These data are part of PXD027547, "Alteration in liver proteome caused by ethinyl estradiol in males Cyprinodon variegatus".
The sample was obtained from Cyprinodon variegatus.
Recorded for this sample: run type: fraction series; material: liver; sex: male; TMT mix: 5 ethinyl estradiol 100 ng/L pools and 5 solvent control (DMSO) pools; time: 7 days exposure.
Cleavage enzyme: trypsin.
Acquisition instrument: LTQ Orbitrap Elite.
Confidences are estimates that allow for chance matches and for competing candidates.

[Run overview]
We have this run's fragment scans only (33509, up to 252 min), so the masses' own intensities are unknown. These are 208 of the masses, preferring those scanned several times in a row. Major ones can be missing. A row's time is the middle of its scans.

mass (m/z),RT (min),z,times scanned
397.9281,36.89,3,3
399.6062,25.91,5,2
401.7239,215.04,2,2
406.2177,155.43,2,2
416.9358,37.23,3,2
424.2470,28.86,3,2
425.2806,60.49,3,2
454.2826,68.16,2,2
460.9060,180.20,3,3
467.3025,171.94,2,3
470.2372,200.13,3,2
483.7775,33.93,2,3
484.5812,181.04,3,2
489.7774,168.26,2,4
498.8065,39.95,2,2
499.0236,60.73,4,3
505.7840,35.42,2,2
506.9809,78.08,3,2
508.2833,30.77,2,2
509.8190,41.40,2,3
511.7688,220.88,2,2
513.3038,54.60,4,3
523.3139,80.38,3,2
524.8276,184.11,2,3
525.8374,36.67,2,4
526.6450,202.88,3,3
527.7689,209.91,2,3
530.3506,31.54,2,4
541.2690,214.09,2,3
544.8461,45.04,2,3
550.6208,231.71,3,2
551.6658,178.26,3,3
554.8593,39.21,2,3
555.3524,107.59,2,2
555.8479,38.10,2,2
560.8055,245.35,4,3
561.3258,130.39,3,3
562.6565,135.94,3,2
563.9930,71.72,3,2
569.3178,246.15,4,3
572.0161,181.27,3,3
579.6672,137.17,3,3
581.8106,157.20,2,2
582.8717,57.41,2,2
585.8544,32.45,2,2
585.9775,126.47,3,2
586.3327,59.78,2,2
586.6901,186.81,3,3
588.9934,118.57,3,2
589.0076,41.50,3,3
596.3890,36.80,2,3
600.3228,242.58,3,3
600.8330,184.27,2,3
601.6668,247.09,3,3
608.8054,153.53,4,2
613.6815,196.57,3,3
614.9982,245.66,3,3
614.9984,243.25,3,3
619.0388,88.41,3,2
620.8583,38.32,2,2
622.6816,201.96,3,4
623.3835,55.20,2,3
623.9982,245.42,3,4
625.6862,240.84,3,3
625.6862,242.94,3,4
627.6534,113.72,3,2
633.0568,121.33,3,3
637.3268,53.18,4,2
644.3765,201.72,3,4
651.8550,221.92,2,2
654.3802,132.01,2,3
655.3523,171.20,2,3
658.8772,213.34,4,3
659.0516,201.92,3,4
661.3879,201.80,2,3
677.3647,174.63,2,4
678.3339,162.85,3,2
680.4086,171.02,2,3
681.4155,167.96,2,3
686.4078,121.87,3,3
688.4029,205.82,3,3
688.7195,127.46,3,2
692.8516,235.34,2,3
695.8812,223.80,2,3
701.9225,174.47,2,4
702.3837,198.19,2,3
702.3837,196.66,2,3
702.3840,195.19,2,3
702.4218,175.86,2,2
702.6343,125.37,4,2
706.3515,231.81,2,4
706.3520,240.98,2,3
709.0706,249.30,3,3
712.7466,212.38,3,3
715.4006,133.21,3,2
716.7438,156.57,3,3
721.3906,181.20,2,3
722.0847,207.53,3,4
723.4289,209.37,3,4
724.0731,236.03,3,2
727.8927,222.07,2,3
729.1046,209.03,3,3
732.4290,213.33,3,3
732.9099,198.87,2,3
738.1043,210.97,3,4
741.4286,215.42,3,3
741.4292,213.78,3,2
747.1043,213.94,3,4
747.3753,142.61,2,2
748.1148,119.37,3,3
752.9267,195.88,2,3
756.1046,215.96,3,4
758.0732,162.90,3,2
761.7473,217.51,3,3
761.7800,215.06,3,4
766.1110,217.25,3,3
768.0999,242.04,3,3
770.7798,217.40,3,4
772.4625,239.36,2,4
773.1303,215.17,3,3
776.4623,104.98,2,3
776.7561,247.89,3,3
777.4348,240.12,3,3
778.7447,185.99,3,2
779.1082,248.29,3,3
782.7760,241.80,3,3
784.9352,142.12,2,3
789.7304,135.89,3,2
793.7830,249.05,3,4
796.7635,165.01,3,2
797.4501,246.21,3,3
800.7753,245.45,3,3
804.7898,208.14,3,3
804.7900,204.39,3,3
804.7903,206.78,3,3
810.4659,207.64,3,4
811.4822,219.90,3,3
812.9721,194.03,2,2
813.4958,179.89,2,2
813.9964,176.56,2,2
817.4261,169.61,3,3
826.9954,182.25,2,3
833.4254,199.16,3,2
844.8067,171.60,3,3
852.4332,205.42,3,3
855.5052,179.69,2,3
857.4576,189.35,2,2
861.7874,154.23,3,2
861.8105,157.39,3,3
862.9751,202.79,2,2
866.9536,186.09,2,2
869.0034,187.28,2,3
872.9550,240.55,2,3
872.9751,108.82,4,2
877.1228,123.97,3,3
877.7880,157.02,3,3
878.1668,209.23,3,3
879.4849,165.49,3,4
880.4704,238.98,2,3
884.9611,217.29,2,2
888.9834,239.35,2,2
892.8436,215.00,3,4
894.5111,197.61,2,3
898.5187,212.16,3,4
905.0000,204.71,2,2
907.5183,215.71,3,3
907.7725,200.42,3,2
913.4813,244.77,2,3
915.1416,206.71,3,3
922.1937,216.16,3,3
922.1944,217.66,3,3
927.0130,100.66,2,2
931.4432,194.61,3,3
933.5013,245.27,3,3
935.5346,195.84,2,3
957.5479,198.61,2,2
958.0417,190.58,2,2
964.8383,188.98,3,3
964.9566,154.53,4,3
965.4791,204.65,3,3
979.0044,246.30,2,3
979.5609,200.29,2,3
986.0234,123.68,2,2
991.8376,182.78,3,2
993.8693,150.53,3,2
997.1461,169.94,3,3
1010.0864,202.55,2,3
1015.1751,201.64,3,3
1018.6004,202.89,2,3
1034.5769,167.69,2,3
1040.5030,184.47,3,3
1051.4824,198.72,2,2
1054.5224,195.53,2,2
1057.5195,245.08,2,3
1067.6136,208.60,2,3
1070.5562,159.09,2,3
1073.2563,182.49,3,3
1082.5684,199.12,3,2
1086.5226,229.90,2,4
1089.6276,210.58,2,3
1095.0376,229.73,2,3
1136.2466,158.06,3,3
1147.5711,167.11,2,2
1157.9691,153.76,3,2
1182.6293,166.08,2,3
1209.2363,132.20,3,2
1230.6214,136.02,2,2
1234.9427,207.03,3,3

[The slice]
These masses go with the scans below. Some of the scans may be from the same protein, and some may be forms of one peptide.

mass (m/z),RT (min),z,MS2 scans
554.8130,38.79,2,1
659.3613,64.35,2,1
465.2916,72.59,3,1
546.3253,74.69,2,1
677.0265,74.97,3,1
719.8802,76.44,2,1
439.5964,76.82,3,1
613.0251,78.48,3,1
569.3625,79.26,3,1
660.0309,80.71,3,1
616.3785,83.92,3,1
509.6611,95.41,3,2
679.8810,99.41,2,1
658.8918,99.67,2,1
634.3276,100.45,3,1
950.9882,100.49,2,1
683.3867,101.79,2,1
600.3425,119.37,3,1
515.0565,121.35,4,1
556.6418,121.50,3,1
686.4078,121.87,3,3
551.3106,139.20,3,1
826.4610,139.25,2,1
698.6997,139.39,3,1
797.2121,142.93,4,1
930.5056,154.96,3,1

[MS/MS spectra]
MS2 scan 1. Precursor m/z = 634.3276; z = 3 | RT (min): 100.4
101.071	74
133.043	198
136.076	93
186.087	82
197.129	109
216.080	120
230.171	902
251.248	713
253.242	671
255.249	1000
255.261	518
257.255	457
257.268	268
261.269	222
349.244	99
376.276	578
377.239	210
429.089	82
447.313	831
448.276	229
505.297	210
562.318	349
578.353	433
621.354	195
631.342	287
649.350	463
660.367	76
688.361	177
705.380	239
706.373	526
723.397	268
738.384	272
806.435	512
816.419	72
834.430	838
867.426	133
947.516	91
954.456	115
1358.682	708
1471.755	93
Interpreted peaks:
101.071: imm Q
133.043: imm C(cam)
186.087: internal GQ
230.171: cleaved tag
349.244: a_1
376.276: y_1
377.239: b_1
447.313: y_2
448.276: b_2
505.297: b_3
562.318: b_4
578.353: y_3
621.354: a_5
631.342: b_5-H2O
649.350: b_5
688.361: b_6-H2O
706.373: b_6
738.384: y_4
806.435: a_7
816.419: b_7-H2O
834.430: b_7
867.426: y_5
947.516: b_8
954.456: y_6
Shortlist:
#1 (tmt)-FAGGSGQISEC(cam)MAK(tmt)	confident, 99%
Protein: Amine oxidase (A0A3Q2DHG4)

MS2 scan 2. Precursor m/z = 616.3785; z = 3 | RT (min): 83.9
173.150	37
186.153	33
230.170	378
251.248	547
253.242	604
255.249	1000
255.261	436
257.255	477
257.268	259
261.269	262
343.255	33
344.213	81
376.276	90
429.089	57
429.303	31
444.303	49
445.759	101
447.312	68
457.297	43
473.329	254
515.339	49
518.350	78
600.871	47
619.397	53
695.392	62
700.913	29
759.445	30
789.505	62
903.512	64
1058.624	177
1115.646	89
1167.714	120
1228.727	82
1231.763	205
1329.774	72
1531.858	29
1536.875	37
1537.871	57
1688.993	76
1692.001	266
Interpreted peaks:
230.170: cleaved tag
344.213: b_1
376.276: y_1
429.303: a_2
447.312: y_2
457.297: b_2
518.350: y_3
619.397: y_4
700.913: b_9^2+
789.505: y_6
1058.624: b_5
1115.646: b_6
1228.727: b_7
1329.774: b_8
Shortlist:
#1 (tmt)-NLK(tmt)EDGLTAAK(tmt)	fairly confident, 90%
Protein: Uncharacterized protein (A0A3Q2DDS5)

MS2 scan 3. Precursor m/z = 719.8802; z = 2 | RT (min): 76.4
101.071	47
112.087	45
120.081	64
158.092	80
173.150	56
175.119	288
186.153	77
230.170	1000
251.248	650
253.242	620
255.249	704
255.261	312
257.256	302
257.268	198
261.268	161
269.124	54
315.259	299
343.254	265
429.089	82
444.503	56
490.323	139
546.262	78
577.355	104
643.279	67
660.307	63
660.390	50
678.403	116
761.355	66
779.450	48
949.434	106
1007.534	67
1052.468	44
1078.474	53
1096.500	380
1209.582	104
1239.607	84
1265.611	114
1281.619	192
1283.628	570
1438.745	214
Interpreted peaks:
101.071: imm Q
112.087: imm R-NH3
120.081: imm F
158.092: y_1-NH3
175.119: y_1
230.170: cleaved tag
315.259: a_1
343.254: b_1
490.323: b_2
546.262: y_5
577.355: b_3
643.279: y_6-NH3
660.307: y_6
660.390: b_4-H2O
678.403: b_4
761.355: y_7
779.450: b_5
949.434: y_9
1007.534: b_8
1096.500: y_10
1438.745: precursor
Shortlist:
#1 (tmt)-IFSTTNGGQER	confident, 99%
Protein: Amine oxidase (A0A3Q2DHG4)

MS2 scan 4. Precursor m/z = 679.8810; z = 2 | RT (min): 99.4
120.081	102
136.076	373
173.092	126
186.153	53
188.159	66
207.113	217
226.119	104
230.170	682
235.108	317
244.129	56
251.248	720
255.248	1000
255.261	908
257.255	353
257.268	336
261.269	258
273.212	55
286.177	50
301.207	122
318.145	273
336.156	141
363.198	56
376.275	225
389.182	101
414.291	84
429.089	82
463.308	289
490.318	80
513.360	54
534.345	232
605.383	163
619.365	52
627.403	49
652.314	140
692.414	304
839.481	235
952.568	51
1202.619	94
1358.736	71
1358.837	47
Interpreted peaks:
120.081: imm F
136.076: imm Y
207.113: a_2
226.119: internal ATA-H2O
230.170: cleaved tag
235.108: b_2
244.129: internal ATA
286.177: internal TAL
318.145: b_3-H2O
336.156: b_3
376.275: y_1
389.182: b_4-H2O
463.308: y_2
534.345: y_3
605.383: y_4
692.414: y_5
839.481: y_6
952.568: y_7
Shortlist:
#1 YATALFSAASK(tmt)	confident, 99%
Protein: ATP synthase peripheral stalk subunit OSCP, mitochondrial (A0A3Q2D994)

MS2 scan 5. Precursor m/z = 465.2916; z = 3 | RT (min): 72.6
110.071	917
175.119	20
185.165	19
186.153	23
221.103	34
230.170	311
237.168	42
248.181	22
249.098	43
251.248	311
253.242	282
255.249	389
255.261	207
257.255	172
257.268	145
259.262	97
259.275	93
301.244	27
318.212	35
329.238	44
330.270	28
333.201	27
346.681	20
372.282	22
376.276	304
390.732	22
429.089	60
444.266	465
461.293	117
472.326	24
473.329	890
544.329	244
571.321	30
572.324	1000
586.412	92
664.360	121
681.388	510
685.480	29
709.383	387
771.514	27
Interpreted peaks:
110.071: imm H
230.170: cleaved tag
237.168: y_2^2+
301.244: a_1
329.238: b_1
346.681: b_4-NH3^2+
376.276: y_1
444.266: b_2
473.329: y_2
544.329: a_3
572.324: b_3
586.412: y_3
681.388: a_4
685.480: y_4
709.383: b_4
Shortlist:
#1 (tmt)-VDQHVIPK(tmt)	confident, 99%
Protein: Cytochrome P450, family 20, subfamily A, polypeptide 1 (A0A3Q2E9J9)

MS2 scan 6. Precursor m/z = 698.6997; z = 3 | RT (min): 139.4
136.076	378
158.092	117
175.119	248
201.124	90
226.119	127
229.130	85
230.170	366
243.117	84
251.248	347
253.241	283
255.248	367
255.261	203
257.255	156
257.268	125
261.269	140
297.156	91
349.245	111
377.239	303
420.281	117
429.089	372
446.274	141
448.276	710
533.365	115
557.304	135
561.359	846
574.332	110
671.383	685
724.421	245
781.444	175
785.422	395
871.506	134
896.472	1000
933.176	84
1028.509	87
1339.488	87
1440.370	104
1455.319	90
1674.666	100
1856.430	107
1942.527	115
Interpreted peaks:
136.076: imm Y
158.092: y_1-NH3
175.119: y_1
201.124: internal SL
226.119: internal PQ
229.130: y_2-NH3
230.170: cleaved tag
349.245: a_1
377.239: b_1
420.281: a_2
446.274: y_4
448.276: b_2
533.365: a_3
557.304: y_5-NH3
561.359: b_3
574.332: y_5
671.383: y_6
724.421: b_4
781.444: b_5
785.422: y_7
896.472: b_6
1028.509: y_9
Shortlist:
#1 (tmt)-FALYGDLGNENPQSLAR	confident, 99%
Protein: Purple acid phosphatase (A0A3Q2DAN3)

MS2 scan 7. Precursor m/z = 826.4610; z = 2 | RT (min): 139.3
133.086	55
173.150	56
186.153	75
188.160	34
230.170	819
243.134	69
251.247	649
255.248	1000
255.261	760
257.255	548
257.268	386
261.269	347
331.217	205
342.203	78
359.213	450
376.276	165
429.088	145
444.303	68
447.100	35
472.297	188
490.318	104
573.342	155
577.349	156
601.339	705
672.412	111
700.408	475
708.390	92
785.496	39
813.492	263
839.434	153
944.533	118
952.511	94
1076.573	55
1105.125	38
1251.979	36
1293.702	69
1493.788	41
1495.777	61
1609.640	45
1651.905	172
Interpreted peaks:
230.170: cleaved tag
331.217: a_1
342.203: internal LEV
359.213: b_1
376.276: y_1
444.303: a_2
472.297: b_2
490.318: y_2
573.342: a_3
577.349: y_3
601.339: b_3
672.412: a_4
700.408: b_4
708.390: y_4
785.496: a_5
813.492: b_5
839.434: y_5
944.533: b_6
952.511: y_6
1293.702: y_9
Shortlist:
#1 (tmt)-ELEVLMMSNK(tmt)	confident, 99%
Protein: 60S ribosomal protein L32 (A0A3Q2CX18)

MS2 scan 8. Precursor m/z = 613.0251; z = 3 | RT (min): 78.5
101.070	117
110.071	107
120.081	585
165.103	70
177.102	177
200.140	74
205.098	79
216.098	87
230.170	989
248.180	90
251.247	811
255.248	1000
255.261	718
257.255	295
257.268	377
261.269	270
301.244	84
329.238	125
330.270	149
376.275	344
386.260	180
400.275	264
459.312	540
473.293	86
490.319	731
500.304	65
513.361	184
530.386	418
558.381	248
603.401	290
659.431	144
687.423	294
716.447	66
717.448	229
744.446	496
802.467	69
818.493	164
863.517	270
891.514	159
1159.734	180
Interpreted peaks:
101.070: imm Q
120.081: imm F
230.170: cleaved tag
376.275: y_1
459.312: b_2
473.293: y_2-NH3
490.319: y_2
530.386: a_3
558.381: b_3
603.401: y_3
659.431: a_4
687.423: b_4
716.447: a_5
717.448: y_4
744.446: b_5
818.493: y_5
863.517: a_6
891.514: b_6
Shortlist:
#1 TK(tmt)VEGFQTNINK(tmt)	confident, 99%
Protein: Proteasome activator complex subunit 2 (A0A3Q2FGZ1)

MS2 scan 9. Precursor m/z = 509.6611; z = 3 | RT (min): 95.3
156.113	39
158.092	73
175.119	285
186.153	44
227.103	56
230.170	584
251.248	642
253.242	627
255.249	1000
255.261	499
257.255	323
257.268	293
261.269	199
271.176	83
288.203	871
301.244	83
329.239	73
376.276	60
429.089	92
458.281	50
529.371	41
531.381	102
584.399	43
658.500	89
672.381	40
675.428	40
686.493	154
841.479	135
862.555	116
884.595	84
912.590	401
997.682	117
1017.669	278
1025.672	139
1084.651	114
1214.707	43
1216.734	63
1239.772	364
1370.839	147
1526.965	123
Interpreted peaks:
158.092: y_1-NH3
175.119: y_1
230.170: cleaved tag
271.176: y_2-NH3
288.203: y_2
301.244: a_1
329.239: b_1
658.500: a_2
686.493: b_2
841.479: y_7
884.595: a_4
912.590: b_4
997.682: a_5
1025.672: b_5
1239.772: b_7
1526.965: precursor
Shortlist:
#1 (tmt)-VK(tmt)PEIVDLR	confident, 99%
Protein: Proteasome activator complex subunit 2 (A0A3Q2FGZ1)

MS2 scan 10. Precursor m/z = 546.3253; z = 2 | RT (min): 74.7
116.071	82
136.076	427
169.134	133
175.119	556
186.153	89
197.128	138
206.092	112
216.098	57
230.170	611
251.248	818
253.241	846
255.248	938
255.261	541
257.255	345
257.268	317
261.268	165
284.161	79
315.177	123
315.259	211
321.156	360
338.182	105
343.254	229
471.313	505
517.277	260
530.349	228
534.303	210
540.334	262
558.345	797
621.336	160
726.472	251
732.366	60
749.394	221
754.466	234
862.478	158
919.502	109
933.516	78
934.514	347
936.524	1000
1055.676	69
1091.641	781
Interpreted peaks:
136.076: imm Y
175.119: y_1
230.170: cleaved tag
284.161: internal SPV
315.259: a_1
321.156: y_2-NH3
338.182: y_2
343.254: b_1
471.313: b_2
517.277: y_4-NH3
530.349: a_3
534.303: y_4
540.334: b_3-H2O
558.345: b_3
621.336: y_5
726.472: a_5
732.366: y_6-NH3
749.394: y_6
754.466: b_5
1091.641: precursor
Shortlist:
#1 (tmt)-LQSPVYR	confident, 99%
Protein: Amine oxidase (A0A3Q2DHG4)

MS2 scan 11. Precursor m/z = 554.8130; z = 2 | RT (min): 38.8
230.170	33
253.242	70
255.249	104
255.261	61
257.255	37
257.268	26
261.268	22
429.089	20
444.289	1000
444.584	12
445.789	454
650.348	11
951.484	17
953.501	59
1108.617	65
Interpreted peaks:
230.170: cleaved tag
650.348: y_4
1108.617: precursor
Shortlist:
#1 (tmt)-GATGC(cam)GK(tmt)	tentative, 60%
Protein: RNA helicase (A0A3Q2DYL2), if the peptide is right

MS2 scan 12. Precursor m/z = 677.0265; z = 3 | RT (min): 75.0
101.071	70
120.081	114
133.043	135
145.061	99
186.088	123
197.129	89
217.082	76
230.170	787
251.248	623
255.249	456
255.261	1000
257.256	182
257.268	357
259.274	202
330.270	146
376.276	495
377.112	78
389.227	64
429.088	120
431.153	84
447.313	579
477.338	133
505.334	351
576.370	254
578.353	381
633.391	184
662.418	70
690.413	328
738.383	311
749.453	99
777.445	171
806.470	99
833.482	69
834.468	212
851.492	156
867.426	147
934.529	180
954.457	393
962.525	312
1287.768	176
Against scan 1, this peptide measures about 128.10 Da heavier. Recurring here: that scan's y_1, y_2, y_3, y_4, y_5 and y_6. Shifted by that mass: that scan's b_1 to 505.334 (b_2 here), b_2 to 576.370 (b_3 here), b_3 to 633.391 (b_4 here), b_4 to 690.413 (b_5 here), b_5 to 777.445 (b_6 here).
Interpreted peaks:
101.071: imm Q
120.081: imm F
133.043: imm C(cam)
145.061: internal GS
186.088: internal GQ
217.082: internal SE
230.170: cleaved tag
330.270: a_1
376.276: y_1
377.112: internal SEC(cam)
389.227: b_6^2+
447.313: y_2
477.338: a_2
505.334: b_2
576.370: b_3
578.353: y_3
633.391: b_4
662.418: a_5
690.413: b_5
738.383: y_4
749.453: a_6
777.445: b_6
806.470: a_7
834.468: b_7
867.426: y_5
934.529: a_8
954.457: y_6
962.525: b_8
Shortlist:
#1 K(tmt)FAGGSGQISEC(cam)MAK(tmt)	confident, 99%
Protein: Amine oxidase (A0A3Q2DHG4)

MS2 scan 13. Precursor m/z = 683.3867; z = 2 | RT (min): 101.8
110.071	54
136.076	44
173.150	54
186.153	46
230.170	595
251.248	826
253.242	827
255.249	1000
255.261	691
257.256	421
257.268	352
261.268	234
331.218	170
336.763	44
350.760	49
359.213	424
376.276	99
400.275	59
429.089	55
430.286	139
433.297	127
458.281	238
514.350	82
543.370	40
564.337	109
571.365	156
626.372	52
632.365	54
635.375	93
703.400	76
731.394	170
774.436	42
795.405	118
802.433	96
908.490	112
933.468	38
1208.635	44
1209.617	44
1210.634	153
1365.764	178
Interpreted peaks:
230.170: cleaved tag
331.218: a_1
359.213: b_1
376.276: y_1
430.286: a_2
433.297: y_2
458.281: b_2
543.370: a_3
564.337: y_3
571.365: b_3
635.375: y_4
703.400: a_4
731.394: b_4
774.436: a_5
795.405: y_5
802.433: b_5
908.490: y_6
933.468: b_6
1365.764: precursor
Shortlist:
#1 (tmt)-EVLC(cam)AMGK(tmt)	confident, 99%
Protein: Amine oxidase (A0A3Q2DHG4)

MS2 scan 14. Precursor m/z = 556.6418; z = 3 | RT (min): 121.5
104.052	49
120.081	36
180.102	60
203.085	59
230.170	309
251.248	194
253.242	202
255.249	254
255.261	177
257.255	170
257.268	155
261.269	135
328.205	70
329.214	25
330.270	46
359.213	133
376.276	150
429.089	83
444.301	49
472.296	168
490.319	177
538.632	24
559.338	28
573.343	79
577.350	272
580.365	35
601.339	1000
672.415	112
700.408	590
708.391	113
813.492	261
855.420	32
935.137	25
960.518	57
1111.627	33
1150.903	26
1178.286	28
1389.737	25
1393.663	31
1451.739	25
Against scan 7, this peptide measures about 16.00 Da heavier. Recurring here: scan 7's b_2, b_3, b_4, b_5, y_1, y_2, y_3 and y_4. Shifted by that mass: scan 7's y_5 to 855.420.
Interpreted peaks:
104.052: imm M
230.170: cleaved tag
359.213: b_1
376.276: y_1
444.301: a_2
472.296: b_2
490.319: y_2
559.338: y_3-H2O
573.343: a_3
577.350: y_3
601.339: b_3
672.415: a_4
700.408: b_4
708.391: y_4
813.492: b_5
855.420: y_5
Shortlist:
#1 (tmt)-ELEVLM(ox)MSNK(tmt)	confident, 99%
Protein: 60S ribosomal protein L32 (A0A3Q2CX18)

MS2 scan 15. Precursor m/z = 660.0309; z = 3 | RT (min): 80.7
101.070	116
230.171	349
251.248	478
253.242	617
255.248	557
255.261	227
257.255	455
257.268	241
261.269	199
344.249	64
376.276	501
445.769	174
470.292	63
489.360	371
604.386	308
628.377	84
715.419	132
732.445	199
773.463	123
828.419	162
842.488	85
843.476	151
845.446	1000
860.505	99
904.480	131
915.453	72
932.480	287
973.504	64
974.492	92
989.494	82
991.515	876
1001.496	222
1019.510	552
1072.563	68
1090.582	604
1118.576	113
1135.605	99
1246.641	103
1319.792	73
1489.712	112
Interpreted peaks:
101.070: imm Q
230.171: cleaved tag
376.276: y_1
470.292: b_2-NH3
489.360: y_2
604.386: y_3
715.419: y_4-NH3
732.445: y_4
828.419: b_5-NH3
842.488: y_5-H2O
843.476: y_5-NH3
845.446: b_5
860.505: y_5
904.480: a_6
915.453: b_6-NH3
932.480: b_6
991.515: a_7
1001.496: b_7-H2O
1019.510: b_7
1090.582: a_8
1118.576: b_8
1246.641: b_9
1489.712: b_11
Shortlist:
#1 (tmt)-RTWGDSSVQQDIK(tmt)	confident, 99%
Protein: Endoplasmic reticulum chaperone BIP (A0A3Q2EDD4)

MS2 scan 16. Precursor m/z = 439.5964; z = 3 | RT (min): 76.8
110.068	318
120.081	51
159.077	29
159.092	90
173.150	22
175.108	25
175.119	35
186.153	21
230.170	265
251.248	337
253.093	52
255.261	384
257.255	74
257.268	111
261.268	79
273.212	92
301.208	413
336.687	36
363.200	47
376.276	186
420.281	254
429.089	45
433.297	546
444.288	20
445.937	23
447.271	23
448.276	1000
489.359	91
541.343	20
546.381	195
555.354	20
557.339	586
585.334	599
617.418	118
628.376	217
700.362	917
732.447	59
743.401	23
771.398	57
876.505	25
Interpreted peaks:
120.081: imm F
230.170: cleaved tag
253.093: internal HD
273.212: a_1
301.208: b_1
376.276: y_1
420.281: a_2
433.297: y_2
448.276: b_2
546.381: y_3
557.339: a_3
585.334: b_3
617.418: y_4
700.362: b_4
732.447: y_5
743.401: a_5
771.398: b_5
Shortlist:
#1 (tmt)-AFHDALGK(tmt)	confident, 99%
Protein: ATP synthase peripheral stalk subunit OSCP, mitochondrial (A0A3Q2D994)

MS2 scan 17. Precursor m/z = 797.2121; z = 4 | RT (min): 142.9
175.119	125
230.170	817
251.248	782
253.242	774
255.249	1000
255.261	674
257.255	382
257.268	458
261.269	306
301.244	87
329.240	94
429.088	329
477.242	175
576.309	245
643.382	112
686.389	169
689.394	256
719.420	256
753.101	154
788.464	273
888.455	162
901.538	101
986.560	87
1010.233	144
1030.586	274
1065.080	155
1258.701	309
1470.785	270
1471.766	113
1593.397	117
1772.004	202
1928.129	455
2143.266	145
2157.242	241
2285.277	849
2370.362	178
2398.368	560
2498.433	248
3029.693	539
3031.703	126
Interpreted peaks:
175.119: y_1
230.170: cleaved tag
301.244: a_1
329.240: b_1
477.242: y_5
576.309: y_6
643.382: b_11^3+
686.389: b_4
689.394: y_7
719.420: b_13^3+
788.464: y_8
888.455: b_6
901.538: y_9
1030.586: y_10
1258.701: y_12
1470.785: y_14
1928.129: b_11
2285.277: b_14
2370.362: a_15
2398.368: b_15
Shortlist:
#1 (tmt)-VLEDSDLK(tmt)K(tmt)PDIDEIVLVGGSTR	confident, 99%
Protein: Endoplasmic reticulum chaperone BIP (A0A3Q2EDD4)

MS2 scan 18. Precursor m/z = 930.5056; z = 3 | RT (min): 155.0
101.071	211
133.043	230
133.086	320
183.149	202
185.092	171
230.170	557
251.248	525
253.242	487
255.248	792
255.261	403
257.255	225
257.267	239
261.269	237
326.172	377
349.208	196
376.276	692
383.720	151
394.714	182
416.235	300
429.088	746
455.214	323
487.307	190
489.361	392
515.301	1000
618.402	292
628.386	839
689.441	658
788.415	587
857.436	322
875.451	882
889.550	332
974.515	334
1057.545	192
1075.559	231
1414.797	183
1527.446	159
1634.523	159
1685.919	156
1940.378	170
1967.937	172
Interpreted peaks:
101.071: imm Q
133.043: imm C(cam)
230.170: cleaved tag
326.172: internal PLD
376.276: y_1
416.235: b_2
455.214: internal PLDE
487.307: a_3
489.361: y_2
515.301: b_3
618.402: y_3
628.386: b_4
689.441: y_4
788.415: b_5
857.436: b_6-H2O
875.451: b_6
889.550: y_6
974.515: b_7
1057.545: b_8-H2O
1075.559: b_8
1414.797: y_11
Shortlist:
#1 (tmt)-GEVIC(cam)SVTTAQPLDEASLAELK(tmt)	confident, 99%
Protein: ATP synthase peripheral stalk subunit OSCP, mitochondrial (A0A3Q2D994)

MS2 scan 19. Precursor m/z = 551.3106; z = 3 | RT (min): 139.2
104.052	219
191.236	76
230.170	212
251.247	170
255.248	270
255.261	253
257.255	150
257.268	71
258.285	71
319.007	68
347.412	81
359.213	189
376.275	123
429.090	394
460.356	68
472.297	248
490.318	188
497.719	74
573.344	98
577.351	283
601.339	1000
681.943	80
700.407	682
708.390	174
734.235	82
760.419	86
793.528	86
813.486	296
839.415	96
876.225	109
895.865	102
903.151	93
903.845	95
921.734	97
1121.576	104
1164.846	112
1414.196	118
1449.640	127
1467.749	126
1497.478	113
Same neutral mass as scan 7, at another charge and at about the same time. Recurring here: scan 7's b_2, b_3, b_4, b_5, y_1, y_2, y_3 and y_4.
Interpreted peaks:
104.052: imm M
230.170: cleaved tag
359.213: b_1
376.275: y_1
472.297: b_2
490.318: y_2
573.344: a_3
577.351: y_3
601.339: b_3
700.407: b_4
708.390: y_4
813.486: b_5
Shortlist:
#1 (tmt)-ELEVLMMSNK(tmt)	confident, 99%
Protein: 60S ribosomal protein L32 (A0A3Q2CX18)

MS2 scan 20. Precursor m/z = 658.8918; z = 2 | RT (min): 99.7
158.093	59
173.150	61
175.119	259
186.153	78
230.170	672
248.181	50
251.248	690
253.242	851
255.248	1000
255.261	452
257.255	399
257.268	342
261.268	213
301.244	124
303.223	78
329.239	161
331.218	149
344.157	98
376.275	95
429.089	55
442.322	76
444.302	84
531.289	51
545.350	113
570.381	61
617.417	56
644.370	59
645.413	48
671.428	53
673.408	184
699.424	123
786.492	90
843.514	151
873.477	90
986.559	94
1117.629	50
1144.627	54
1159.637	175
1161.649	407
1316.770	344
Interpreted peaks:
158.093: y_1-NH3
175.119: y_1
230.170: cleaved tag
303.223: a_1
331.218: b_1
344.157: y_3-NH3
444.302: b_2
531.289: y_5
545.350: b_3
644.370: y_6
645.413: a_4
673.408: b_4
786.492: b_5
843.514: b_6
873.477: y_8
986.559: y_9
1316.770: precursor
Shortlist:
#1 (tmt)-TITQLGLGER	confident, 99%
Protein: Cytochrome P450, family 20, subfamily A, polypeptide 1 (A0A3Q2E9J9)

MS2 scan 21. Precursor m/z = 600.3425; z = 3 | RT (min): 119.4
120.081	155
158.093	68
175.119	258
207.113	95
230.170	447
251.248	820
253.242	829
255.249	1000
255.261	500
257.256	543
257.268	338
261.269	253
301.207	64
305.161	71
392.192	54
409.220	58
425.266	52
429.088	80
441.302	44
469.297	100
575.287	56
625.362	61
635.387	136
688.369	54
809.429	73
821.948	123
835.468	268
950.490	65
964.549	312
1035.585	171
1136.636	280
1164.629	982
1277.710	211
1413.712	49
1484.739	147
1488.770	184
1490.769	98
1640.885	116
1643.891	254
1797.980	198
Interpreted peaks:
120.081: imm F
158.093: y_1-NH3
175.119: y_1
230.170: cleaved tag
305.161: y_2-NH3
392.192: y_3-NH3
409.220: y_3
425.266: b_3^2+
635.387: y_5
835.468: y_7
950.490: y_8
964.549: b_4
1035.585: b_5
1136.636: a_6
1164.629: b_6
1277.710: b_7
Shortlist:
#1 (tmt)-FK(tmt)DDAEIISFR	confident, 99%
Protein: Cytochrome P450, family 20, subfamily A, polypeptide 1 (A0A3Q2E9J9)

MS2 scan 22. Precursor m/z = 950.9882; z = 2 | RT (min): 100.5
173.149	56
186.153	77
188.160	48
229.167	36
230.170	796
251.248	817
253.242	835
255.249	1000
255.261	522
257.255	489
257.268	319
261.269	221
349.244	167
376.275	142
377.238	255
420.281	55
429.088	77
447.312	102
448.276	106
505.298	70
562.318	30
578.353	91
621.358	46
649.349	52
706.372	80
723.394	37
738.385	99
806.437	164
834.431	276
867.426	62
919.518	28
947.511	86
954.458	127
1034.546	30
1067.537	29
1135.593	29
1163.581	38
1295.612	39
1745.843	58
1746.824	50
The same neutral mass as scan 1, in a different charge state and at about the same time. Recurring here: scan 1's b_7, b_8, y_1, y_2, y_3, y_4, y_5 and y_6.
Interpreted peaks:
230.170: cleaved tag
349.244: a_1
376.275: y_1
377.238: b_1
420.281: a_2
447.312: y_2
448.276: b_2
505.298: b_3
562.318: b_4
578.353: y_3
621.358: a_5
649.349: b_5
706.372: b_6
738.385: y_4
806.437: a_7
834.431: b_7
867.426: y_5
919.518: a_8
947.511: b_8
954.458: y_6
1034.546: b_9
1067.537: y_7
1135.593: a_10
1163.581: b_10
Shortlist:
#1 (tmt)-FAGGSGQISEC(cam)MAK(tmt)	confident, 99%
Protein: Amine oxidase (A0A3Q2DHG4)

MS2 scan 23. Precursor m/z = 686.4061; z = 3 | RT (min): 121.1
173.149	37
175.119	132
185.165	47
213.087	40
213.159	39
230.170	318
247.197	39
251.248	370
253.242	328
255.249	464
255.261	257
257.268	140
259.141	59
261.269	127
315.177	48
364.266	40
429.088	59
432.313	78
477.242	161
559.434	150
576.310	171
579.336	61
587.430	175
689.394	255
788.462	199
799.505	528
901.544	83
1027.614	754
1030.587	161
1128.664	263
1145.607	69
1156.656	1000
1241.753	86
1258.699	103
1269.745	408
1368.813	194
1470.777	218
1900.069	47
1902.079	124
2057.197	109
Against scan 17, the neutral mass is about 1128.62 Da lighter. The peaks in common include scan 17's y_5, y_6, y_7, y_8, y_9, y_10, y_12 and y_14. Shifted by that mass: that scan's b_11 to 799.505 (b_3 here), b_14 to 1156.656 (b_6 here), b_15 to 1269.745 (b_7 here).
Interpreted peaks:
175.119: y_1
185.165: internal IV-CO
213.087: internal PD
213.159: internal IV
230.170: cleaved tag
259.141: y_2-NH3
477.242: y_5
559.434: a_1
576.310: y_6
587.430: b_1
689.394: y_7
788.462: y_8
799.505: b_3
901.544: y_9
1027.614: b_5
1030.587: y_10
1128.664: a_6
1145.607: y_11
1156.656: b_6
1241.753: a_7
1258.699: y_12
1269.745: b_7
1368.813: b_8
1470.777: y_14
2057.197: precursor
Shortlist:
#1 (tmt)-K(tmt)PDIDEIVLVGGSTR	confident, 99%
Protein: Endoplasmic reticulum chaperone BIP (A0A3Q2EDD4)

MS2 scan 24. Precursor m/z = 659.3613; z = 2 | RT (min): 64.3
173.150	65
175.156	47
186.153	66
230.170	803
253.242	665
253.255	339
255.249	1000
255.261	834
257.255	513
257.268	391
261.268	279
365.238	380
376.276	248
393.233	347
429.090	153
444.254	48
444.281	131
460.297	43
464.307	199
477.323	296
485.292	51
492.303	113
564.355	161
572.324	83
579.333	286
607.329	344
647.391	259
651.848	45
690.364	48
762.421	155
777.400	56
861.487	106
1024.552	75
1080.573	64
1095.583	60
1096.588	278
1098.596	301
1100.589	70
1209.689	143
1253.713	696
Interpreted peaks:
230.170: cleaved tag
365.238: a_1
376.276: y_1
393.233: b_1
460.297: y_2-NH3
464.307: a_2
477.323: y_2
492.303: b_2
564.355: y_3
579.333: a_3
607.329: b_3
647.391: y_4-CH4SO
690.364: b_4-CH4SO
762.421: y_5-CH4SO
777.400: b_5-CH4SO
861.487: y_6-CH4SO
Shortlist:
#1 (tmt)-YVDM(ox)STK(tmt)	confident, 99%
Protein: ATP synthase peripheral stalk subunit OSCP, mitochondrial (A0A3Q2D994)

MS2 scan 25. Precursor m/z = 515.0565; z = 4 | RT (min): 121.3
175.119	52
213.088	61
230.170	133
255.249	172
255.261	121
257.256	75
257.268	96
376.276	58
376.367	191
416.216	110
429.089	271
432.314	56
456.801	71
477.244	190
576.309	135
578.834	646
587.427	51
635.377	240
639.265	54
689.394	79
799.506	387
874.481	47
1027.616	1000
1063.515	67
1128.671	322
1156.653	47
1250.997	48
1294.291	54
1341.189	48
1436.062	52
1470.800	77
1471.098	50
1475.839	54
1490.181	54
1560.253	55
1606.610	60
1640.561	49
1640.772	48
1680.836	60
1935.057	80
The same neutral mass as scan 23, in a different charge state and at about the same time. The peaks in common include scan 23's b_3, b_5, b_6, y_1, y_5, y_6, y_7 and y_14.
Interpreted peaks:
175.119: y_1
213.088: internal PD
230.170: cleaved tag
456.801: b_4^2+
477.244: y_5
576.309: y_6
578.834: b_6^2+
587.427: b_1
635.377: b_7^2+
689.394: y_7
799.506: b_3
1027.616: b_5
1128.671: a_6
1156.653: b_6
1470.800: y_14
Shortlist:
#1 (tmt)-K(tmt)PDIDEIVLVGGSTR	confident, 99%
Protein: Endoplasmic reticulum chaperone BIP (A0A3Q2EDD4)

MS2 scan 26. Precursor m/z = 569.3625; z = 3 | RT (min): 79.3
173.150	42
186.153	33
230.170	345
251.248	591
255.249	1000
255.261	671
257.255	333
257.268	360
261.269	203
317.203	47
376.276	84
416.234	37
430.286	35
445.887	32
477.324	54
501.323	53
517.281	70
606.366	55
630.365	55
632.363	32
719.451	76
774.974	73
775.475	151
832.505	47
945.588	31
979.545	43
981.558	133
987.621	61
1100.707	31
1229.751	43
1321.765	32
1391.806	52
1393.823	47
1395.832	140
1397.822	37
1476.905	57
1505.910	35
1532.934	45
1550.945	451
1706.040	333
Interpreted peaks:
230.170: cleaved tag
376.276: y_1
416.234: b_2
477.324: y_2
517.281: b_3
606.366: y_3
630.365: b_4
719.451: y_4
987.621: b_5
1100.707: b_6
1229.751: b_7
Shortlist:
#1 (tmt)-GETIK(tmt)LETK(tmt)	fairly confident, 90%
Protein: ATP synthase peripheral stalk subunit OSCP, mitochondrial (A0A3Q2D994)

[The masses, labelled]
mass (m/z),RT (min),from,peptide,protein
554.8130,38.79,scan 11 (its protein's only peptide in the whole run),(tmt)-GATGC(cam)GK(tmt) (uncertain),"RNA helicase (A0A3Q2DYL2), if the peptide is right (rests on one peptide)"
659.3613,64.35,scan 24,(tmt)-YVDM(ox)STK(tmt),"ATP synthase peripheral stalk subunit OSCP, mitochondrial (A0A3Q2D994)"
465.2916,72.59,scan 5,(tmt)-VDQHVIPK(tmt),"Cytochrome P450, family 20, subfamily A, polypeptide 1 (A0A3Q2E9J9)"
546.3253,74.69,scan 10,(tmt)-LQSPVYR,Amine oxidase (A0A3Q2DHG4)
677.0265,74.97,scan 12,K(tmt)FAGGSGQISEC(cam)MAK(tmt),Amine oxidase (A0A3Q2DHG4)
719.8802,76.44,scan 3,(tmt)-IFSTTNGGQER,Amine oxidase (A0A3Q2DHG4)
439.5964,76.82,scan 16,(tmt)-AFHDALGK(tmt),"ATP synthase peripheral stalk subunit OSCP, mitochondrial (A0A3Q2D994)"
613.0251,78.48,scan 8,TK(tmt)VEGFQTNINK(tmt),Proteasome activator complex subunit 2 (A0A3Q2FGZ1)
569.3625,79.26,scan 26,(tmt)-GETIK(tmt)LETK(tmt),"ATP synthase peripheral stalk subunit OSCP, mitochondrial (A0A3Q2D994)"
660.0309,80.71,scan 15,(tmt)-RTWGDSSVQQDIK(tmt),Endoplasmic reticulum chaperone BIP (A0A3Q2EDD4)
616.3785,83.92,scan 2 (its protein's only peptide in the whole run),(tmt)-NLK(tmt)EDGLTAAK(tmt),Uncharacterized protein (A0A3Q2DDS5) (rests on one peptide)
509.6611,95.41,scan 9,(tmt)-VK(tmt)PEIVDLR,Proteasome activator complex subunit 2 (A0A3Q2FGZ1)
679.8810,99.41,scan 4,YATALFSAASK(tmt),"ATP synthase peripheral stalk subunit OSCP, mitochondrial (A0A3Q2D994)"
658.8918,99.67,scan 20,(tmt)-TITQLGLGER,"Cytochrome P450, family 20, subfamily A, polypeptide 1 (A0A3Q2E9J9)"
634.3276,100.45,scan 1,(tmt)-FAGGSGQISEC(cam)MAK(tmt),Amine oxidase (A0A3Q2DHG4)
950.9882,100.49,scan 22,(tmt)-FAGGSGQISEC(cam)MAK(tmt),Amine oxidase (A0A3Q2DHG4)
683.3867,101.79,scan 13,(tmt)-EVLC(cam)AMGK(tmt),Amine oxidase (A0A3Q2DHG4)
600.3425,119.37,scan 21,(tmt)-FK(tmt)DDAEIISFR,"Cytochrome P450, family 20, subfamily A, polypeptide 1 (A0A3Q2E9J9)"
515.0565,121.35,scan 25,(tmt)-K(tmt)PDIDEIVLVGGSTR,Endoplasmic reticulum chaperone BIP (A0A3Q2EDD4)
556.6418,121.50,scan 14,(tmt)-ELEVLM(ox)MSNK(tmt),60S ribosomal protein L32 (A0A3Q2CX18)
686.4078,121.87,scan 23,(tmt)-K(tmt)PDIDEIVLVGGSTR,Endoplasmic reticulum chaperone BIP (A0A3Q2EDD4)
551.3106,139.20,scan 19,(tmt)-ELEVLMMSNK(tmt),60S ribosomal protein L32 (A0A3Q2CX18)
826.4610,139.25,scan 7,(tmt)-ELEVLMMSNK(tmt),60S ribosomal protein L32 (A0A3Q2CX18)
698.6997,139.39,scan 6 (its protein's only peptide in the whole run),(tmt)-FALYGDLGNENPQSLAR,Purple acid phosphatase (A0A3Q2DAN3) (rests on one peptide)
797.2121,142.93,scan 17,(tmt)-VLEDSDLK(tmt)K(tmt)PDIDEIVLVGGSTR,Endoplasmic reticulum chaperone BIP (A0A3Q2EDD4)
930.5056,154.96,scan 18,(tmt)-GEVIC(cam)SVTTAQPLDEASLAELK(tmt),"ATP synthase peripheral stalk subunit OSCP, mitochondrial (A0A3Q2D994)"

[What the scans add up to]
- Scans 1, 3, 10, 12, 13 and 22: 5 peptides of Amine oxidase (A0A3Q2DHG4). These scans cover residues 178-203, 211-217 and 392-399 of its 464 residues.
- Scans 4, 16, 18, 24 and 26: 5 peptides of ATP synthase peripheral stalk subunit OSCP, mitochondrial (A0A3Q2D994). These scans cover residues 38-48, 88-95, 134-155, 165-173 and 190-196 of its 209 residues.
- Scans 5, 20 and 21: 3 peptides of Cytochrome P450, family 20, subfamily A, polypeptide 1 (A0A3Q2E9J9). These scans cover residues 176-196 and 353-360 of its 465 residues.
- Scans 8 and 9: 2 peptides of Proteasome activator complex subunit 2 (A0A3Q2FGZ1). These scans cover residues 113-121 and 161-172 of its 245 residues.
- Scans 15, 17, 23 and 25: 3 peptides of Endoplasmic reticulum chaperone BIP (A0A3Q2EDD4). These scans cover residues 99-111 and 343-365 of its 652 residues.